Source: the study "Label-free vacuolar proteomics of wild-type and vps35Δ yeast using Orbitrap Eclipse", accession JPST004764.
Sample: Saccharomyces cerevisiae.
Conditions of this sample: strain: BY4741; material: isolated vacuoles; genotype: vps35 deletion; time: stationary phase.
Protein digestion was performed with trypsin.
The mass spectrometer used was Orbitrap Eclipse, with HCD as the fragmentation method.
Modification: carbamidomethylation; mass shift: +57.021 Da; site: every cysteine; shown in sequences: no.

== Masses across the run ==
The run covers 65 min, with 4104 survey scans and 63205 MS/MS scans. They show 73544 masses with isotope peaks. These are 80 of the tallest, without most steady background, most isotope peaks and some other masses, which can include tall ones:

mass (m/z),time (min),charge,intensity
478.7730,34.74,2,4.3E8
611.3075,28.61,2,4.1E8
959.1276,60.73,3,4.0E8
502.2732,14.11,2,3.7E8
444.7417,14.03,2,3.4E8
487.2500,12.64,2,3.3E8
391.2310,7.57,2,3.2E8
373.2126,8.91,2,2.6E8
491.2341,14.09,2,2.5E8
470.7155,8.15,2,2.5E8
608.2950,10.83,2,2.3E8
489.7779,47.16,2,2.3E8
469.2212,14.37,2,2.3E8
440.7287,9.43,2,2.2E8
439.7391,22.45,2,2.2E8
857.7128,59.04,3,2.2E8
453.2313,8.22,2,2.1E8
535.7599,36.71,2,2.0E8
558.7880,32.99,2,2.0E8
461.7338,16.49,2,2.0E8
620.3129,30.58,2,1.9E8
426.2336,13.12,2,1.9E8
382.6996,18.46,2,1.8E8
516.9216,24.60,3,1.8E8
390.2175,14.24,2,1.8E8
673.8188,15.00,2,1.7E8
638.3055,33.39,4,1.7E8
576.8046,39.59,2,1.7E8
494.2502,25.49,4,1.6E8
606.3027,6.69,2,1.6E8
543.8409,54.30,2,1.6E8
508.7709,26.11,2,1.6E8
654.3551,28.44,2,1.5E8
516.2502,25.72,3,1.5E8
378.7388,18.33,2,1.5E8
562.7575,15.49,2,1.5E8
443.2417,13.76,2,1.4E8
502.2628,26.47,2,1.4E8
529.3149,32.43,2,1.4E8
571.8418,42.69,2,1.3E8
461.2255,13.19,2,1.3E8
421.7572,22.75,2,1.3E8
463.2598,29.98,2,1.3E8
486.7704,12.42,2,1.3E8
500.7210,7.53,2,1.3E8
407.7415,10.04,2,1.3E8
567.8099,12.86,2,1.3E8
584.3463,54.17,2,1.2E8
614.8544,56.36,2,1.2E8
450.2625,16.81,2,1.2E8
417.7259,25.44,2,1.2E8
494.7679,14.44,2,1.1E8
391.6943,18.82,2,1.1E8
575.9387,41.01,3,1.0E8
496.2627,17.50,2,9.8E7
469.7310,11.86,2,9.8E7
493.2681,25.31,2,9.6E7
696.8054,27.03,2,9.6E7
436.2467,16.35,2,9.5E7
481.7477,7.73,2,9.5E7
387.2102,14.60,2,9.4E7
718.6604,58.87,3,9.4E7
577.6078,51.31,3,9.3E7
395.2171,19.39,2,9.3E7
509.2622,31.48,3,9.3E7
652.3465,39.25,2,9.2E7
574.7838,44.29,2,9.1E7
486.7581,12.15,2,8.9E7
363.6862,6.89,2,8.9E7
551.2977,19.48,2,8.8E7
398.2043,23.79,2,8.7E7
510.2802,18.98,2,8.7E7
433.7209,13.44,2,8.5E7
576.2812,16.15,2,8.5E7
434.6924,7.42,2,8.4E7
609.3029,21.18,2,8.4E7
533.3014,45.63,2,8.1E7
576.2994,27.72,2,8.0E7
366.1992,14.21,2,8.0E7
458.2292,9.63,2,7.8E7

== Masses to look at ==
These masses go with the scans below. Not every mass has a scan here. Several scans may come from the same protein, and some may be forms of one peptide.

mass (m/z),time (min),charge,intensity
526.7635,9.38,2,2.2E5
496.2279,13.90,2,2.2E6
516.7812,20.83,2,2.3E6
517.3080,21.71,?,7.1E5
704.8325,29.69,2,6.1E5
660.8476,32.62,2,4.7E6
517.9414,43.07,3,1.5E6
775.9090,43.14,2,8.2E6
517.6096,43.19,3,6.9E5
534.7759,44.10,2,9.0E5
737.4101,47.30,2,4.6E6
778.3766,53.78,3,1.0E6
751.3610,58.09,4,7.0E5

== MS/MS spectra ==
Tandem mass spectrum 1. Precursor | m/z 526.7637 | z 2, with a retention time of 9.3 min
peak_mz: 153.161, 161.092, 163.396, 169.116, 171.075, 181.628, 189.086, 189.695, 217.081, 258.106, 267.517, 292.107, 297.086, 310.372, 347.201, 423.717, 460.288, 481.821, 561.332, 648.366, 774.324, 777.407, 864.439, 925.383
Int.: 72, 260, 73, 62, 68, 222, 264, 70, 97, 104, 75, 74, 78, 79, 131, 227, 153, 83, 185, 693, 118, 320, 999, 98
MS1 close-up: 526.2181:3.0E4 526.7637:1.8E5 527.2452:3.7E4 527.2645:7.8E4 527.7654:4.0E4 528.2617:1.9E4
Candidate: TSSESTLTAR
Confidence: 99%
Annotated peaks:
161.09,a2
171.08,b2-H2O
189.09,b2
217.08,internal SE
258.11,b3-H2O
347.20,y3
423.72,y8-H2O++
460.29,y4
561.33,y5
648.37,y6
777.41,y7
864.44,y8

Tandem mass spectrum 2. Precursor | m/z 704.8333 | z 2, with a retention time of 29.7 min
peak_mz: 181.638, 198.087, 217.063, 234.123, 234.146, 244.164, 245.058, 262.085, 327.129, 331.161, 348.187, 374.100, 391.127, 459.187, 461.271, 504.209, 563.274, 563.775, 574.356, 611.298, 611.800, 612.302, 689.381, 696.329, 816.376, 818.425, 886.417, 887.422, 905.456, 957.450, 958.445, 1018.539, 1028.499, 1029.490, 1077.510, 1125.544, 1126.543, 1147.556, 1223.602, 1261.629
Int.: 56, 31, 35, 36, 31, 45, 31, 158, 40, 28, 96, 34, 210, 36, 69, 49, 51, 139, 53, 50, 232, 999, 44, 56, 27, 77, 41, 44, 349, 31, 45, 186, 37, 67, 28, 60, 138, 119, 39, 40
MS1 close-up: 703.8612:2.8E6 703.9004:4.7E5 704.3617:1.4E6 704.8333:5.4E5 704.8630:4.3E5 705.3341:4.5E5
Candidate: M(ox)NEISEDIINSK
Confidence: 99%
Annotated peaks:
198.09,b2-CH4SO
234.15,y2
245.06,b2-NH3
262.09,b2
327.13,b3-CH4SO
331.16,y3-NH3
348.19,y3
374.10,b3-NH3
391.13,b3
461.27,y4
504.21,b4
574.36,y5
689.38,y6
818.43,y7
905.46,y8
1018.54,y9
1261.63,y11

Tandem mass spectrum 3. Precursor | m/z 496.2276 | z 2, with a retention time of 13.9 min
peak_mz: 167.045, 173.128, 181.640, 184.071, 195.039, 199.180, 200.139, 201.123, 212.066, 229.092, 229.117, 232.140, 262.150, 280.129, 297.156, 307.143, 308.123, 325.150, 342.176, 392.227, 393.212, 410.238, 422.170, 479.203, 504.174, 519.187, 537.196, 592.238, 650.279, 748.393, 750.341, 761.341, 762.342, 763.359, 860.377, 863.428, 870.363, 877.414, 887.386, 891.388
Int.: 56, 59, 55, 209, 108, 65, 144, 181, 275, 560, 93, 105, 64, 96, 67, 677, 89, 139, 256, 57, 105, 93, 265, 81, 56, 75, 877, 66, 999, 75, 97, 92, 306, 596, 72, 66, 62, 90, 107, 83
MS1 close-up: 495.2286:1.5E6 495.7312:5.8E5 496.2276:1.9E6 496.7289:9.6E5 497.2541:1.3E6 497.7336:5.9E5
Candidate: NNLIDDCK
Confidence: 99%
Annotated peaks:
201.12,internal ID-CO
212.07,b2-NH3
229.09,b2
229.12,internal ID
307.14,y2
325.15,b3-NH3
342.18,b3
422.17,y3
504.17,internal IDDC
519.19,y4-H2O
537.20,y4
650.28,y5
763.36,y6
860.38,y7-NH3

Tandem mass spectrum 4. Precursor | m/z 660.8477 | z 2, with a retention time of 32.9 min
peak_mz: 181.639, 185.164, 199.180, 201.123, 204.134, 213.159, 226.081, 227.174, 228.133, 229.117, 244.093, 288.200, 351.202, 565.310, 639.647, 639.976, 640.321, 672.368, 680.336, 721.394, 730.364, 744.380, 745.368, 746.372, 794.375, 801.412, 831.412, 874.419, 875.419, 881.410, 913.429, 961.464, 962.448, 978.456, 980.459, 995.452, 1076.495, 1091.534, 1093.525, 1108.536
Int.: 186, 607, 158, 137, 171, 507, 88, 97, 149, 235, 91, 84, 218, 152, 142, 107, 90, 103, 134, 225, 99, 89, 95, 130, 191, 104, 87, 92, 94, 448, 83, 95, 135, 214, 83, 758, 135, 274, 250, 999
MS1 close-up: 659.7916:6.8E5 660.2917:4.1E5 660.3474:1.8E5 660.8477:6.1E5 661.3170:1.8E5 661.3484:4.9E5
Candidate: VILNSNDYNLR
Confidence: 99%
Annotated peaks:
185.16,a2
199.18,internal IL-CO
213.16,b2
227.17,internal IL
228.13,internal LN
288.20,y2
565.31,y4
680.34,y5
794.38,y6
881.41,y7
995.45,y8
1108.54,y9

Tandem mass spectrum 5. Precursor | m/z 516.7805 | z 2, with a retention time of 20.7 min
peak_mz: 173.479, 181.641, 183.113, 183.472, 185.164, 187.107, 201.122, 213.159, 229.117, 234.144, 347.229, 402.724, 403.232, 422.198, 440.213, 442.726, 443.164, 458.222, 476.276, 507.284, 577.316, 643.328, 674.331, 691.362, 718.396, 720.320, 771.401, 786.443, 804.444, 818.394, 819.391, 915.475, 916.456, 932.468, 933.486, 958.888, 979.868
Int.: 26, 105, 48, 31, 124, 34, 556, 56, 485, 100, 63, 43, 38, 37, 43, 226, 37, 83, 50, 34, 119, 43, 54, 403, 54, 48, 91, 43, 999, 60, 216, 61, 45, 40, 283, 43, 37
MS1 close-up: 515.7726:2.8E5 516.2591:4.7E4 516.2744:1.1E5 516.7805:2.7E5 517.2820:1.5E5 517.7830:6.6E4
Candidate: VEINTEISK
Confidence: 99%
Annotated peaks:
201.12,a2
229.12,b2
234.14,y2
347.23,y3
402.72,y7++
458.22,internal EINT
577.32,y5
674.33,y6-NH3
691.36,y6
804.44,y7
915.48,y8-H2O
916.46,y8-NH3
933.49,y8

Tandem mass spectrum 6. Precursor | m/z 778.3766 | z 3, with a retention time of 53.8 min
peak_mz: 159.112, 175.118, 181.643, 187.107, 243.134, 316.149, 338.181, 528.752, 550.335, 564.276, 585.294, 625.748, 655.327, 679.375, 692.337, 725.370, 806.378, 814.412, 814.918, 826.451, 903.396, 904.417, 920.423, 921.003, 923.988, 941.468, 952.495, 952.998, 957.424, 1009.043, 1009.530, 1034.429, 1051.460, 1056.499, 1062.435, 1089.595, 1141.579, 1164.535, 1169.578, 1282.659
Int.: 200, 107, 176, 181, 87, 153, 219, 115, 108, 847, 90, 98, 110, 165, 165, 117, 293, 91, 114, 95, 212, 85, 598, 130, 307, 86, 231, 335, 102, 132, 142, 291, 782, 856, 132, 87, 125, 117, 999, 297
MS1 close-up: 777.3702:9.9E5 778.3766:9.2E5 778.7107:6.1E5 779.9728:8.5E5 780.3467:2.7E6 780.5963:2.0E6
Candidate: VISHLEFDDLIMNNQPEYR
Confidence: 99%
Annotated peaks:
175.12,y1
243.13,internal LE
338.18,y2
528.75,b9++
550.34,b5
564.28,y4
585.29,b10++
679.38,b6
692.34,y5
806.38,y6
826.45,b7
903.40,y7-NH3
920.42,y7
941.47,b8
1034.43,y8-NH3
1051.46,y8
1056.50,b9
1141.58,a10
1164.54,y9
1169.58,b10
1282.66,b11

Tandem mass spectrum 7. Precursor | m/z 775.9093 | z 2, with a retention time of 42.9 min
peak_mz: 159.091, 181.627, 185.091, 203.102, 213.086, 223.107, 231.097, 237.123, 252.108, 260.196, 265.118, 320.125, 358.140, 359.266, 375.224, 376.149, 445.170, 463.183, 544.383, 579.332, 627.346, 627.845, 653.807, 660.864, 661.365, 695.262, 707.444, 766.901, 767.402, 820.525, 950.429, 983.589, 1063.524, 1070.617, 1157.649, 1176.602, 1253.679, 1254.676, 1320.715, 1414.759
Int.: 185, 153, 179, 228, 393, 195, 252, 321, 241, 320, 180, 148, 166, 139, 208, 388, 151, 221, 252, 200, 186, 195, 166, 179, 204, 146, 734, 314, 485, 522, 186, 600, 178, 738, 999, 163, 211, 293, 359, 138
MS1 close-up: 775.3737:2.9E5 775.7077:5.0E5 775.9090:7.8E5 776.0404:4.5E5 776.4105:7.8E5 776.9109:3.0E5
Candidate: HNLNDLENIIVEK
Confidence: 90%
Annotated peaks:
252.11,b2
375.22,y3
766.90,p-H2O++
767.40,p-NH3++
950.43,b8
1063.52,b9
1176.60,b10

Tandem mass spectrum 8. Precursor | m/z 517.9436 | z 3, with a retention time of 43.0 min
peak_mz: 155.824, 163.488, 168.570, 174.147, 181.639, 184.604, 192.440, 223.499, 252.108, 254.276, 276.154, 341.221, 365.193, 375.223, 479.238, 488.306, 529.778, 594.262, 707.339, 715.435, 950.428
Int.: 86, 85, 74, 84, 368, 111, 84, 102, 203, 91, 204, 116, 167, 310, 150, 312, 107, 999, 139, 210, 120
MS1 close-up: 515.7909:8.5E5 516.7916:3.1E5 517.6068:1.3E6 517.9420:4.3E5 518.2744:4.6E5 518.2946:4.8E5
Candidate: HNLNDLENIIVEK selected as M+1
Confidence: 99%
Annotated peaks:
252.11,b2
276.15,y2
365.19,b3
375.22,y3
479.24,b4
488.31,y4
594.26,b5
707.34,b6
715.44,y6
950.43,b8

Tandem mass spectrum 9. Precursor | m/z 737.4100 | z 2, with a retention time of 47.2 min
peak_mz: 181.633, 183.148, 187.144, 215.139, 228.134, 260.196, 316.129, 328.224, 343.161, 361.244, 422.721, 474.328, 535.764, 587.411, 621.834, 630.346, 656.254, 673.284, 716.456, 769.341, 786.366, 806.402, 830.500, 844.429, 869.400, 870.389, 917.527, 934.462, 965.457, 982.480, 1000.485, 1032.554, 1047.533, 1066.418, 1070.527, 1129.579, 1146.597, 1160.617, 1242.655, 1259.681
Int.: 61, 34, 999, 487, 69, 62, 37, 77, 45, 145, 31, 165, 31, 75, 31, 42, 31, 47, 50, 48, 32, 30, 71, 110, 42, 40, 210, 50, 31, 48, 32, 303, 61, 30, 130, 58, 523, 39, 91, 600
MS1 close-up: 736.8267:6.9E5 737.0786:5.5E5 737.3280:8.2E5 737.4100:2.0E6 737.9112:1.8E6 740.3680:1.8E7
Candidate: TILNDSNEILTIK
Confidence: 99%
Annotated peaks:
187.14,a2
215.14,b2
228.13,internal LN
260.20,y2
328.22,b3
343.16,internal LND
361.24,y3
474.33,y4
587.41,y5
621.83,y11-NH3++
630.35,y11++
716.46,y6
830.50,y7
869.40,b8-H2O
870.39,b8-NH3
917.53,y8
982.48,b9-H2O
1000.49,b9
1032.55,y9
1129.58,y10-NH3
1146.60,y10
1242.66,y11-NH3
1259.68,y11
Probable co-eluting peptide: WELLQQVDTSTR/2 at m/z 738.37, with b2 316.13, y7 806.40, y8 934.46, y9 1047.53, y10 1160.62

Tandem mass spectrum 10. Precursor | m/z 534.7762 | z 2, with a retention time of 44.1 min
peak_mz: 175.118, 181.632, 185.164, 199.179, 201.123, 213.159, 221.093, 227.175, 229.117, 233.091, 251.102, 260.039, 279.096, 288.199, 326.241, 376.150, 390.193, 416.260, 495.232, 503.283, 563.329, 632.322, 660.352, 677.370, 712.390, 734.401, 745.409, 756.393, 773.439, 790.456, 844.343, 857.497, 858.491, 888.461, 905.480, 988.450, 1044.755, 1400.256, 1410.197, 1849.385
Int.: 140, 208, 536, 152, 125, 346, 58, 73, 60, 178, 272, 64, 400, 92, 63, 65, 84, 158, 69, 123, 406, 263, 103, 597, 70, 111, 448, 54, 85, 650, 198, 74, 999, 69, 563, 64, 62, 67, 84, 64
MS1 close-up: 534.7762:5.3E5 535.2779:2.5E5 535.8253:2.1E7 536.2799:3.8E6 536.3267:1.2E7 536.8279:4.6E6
Candidate: YDLNFQLR
Confidence: 99%
Annotated peaks:
175.12,y1
201.12,internal DL-CO
229.12,internal DL
251.10,a2
279.10,b2
288.20,y2
416.26,y3
563.33,y4
677.37,y5
790.46,y6
888.46,y7-NH3
905.48,y7

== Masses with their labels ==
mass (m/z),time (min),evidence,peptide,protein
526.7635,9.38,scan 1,TSSESTLTAR,ATF2
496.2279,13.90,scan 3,NNLIDDCK,PEP3
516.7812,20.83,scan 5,VEINTEISK,PEP3
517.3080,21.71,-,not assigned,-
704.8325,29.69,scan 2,M(ox)NEISEDIINSK,PEP3
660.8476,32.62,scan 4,VILNSNDYNLR,PEP3
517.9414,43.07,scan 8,HNLNDLENIIVEK selected as M+1,PEP3
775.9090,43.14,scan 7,HNLNDLENIIVEK,PEP3
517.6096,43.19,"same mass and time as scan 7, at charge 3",HNLNDLENIIVEK,PEP3
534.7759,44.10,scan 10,YDLNFQLR,PEP3
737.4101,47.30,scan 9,TILNDSNEILTIK,PEP3
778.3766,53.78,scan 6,VISHLEFDDLIMNNQPEYR,ATF2
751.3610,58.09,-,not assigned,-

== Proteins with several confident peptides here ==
- Scans 1 and 6: 2 peptides of Alcohol O-acetyltransferase 2 (ATF2, P53296). These scans cover residues 106-124 and 275-284 of its 535 residues.
- Scans 2, 3, 4, 5, 7, 8, 9 and 10: 7 peptides of Vacuolar membrane protein PEP3 (PEP3, P27801). These scans cover residues 661-668, 699-706, 747-759, 789-800, 804-812, 855-865 and 878-890 of its 918 residues.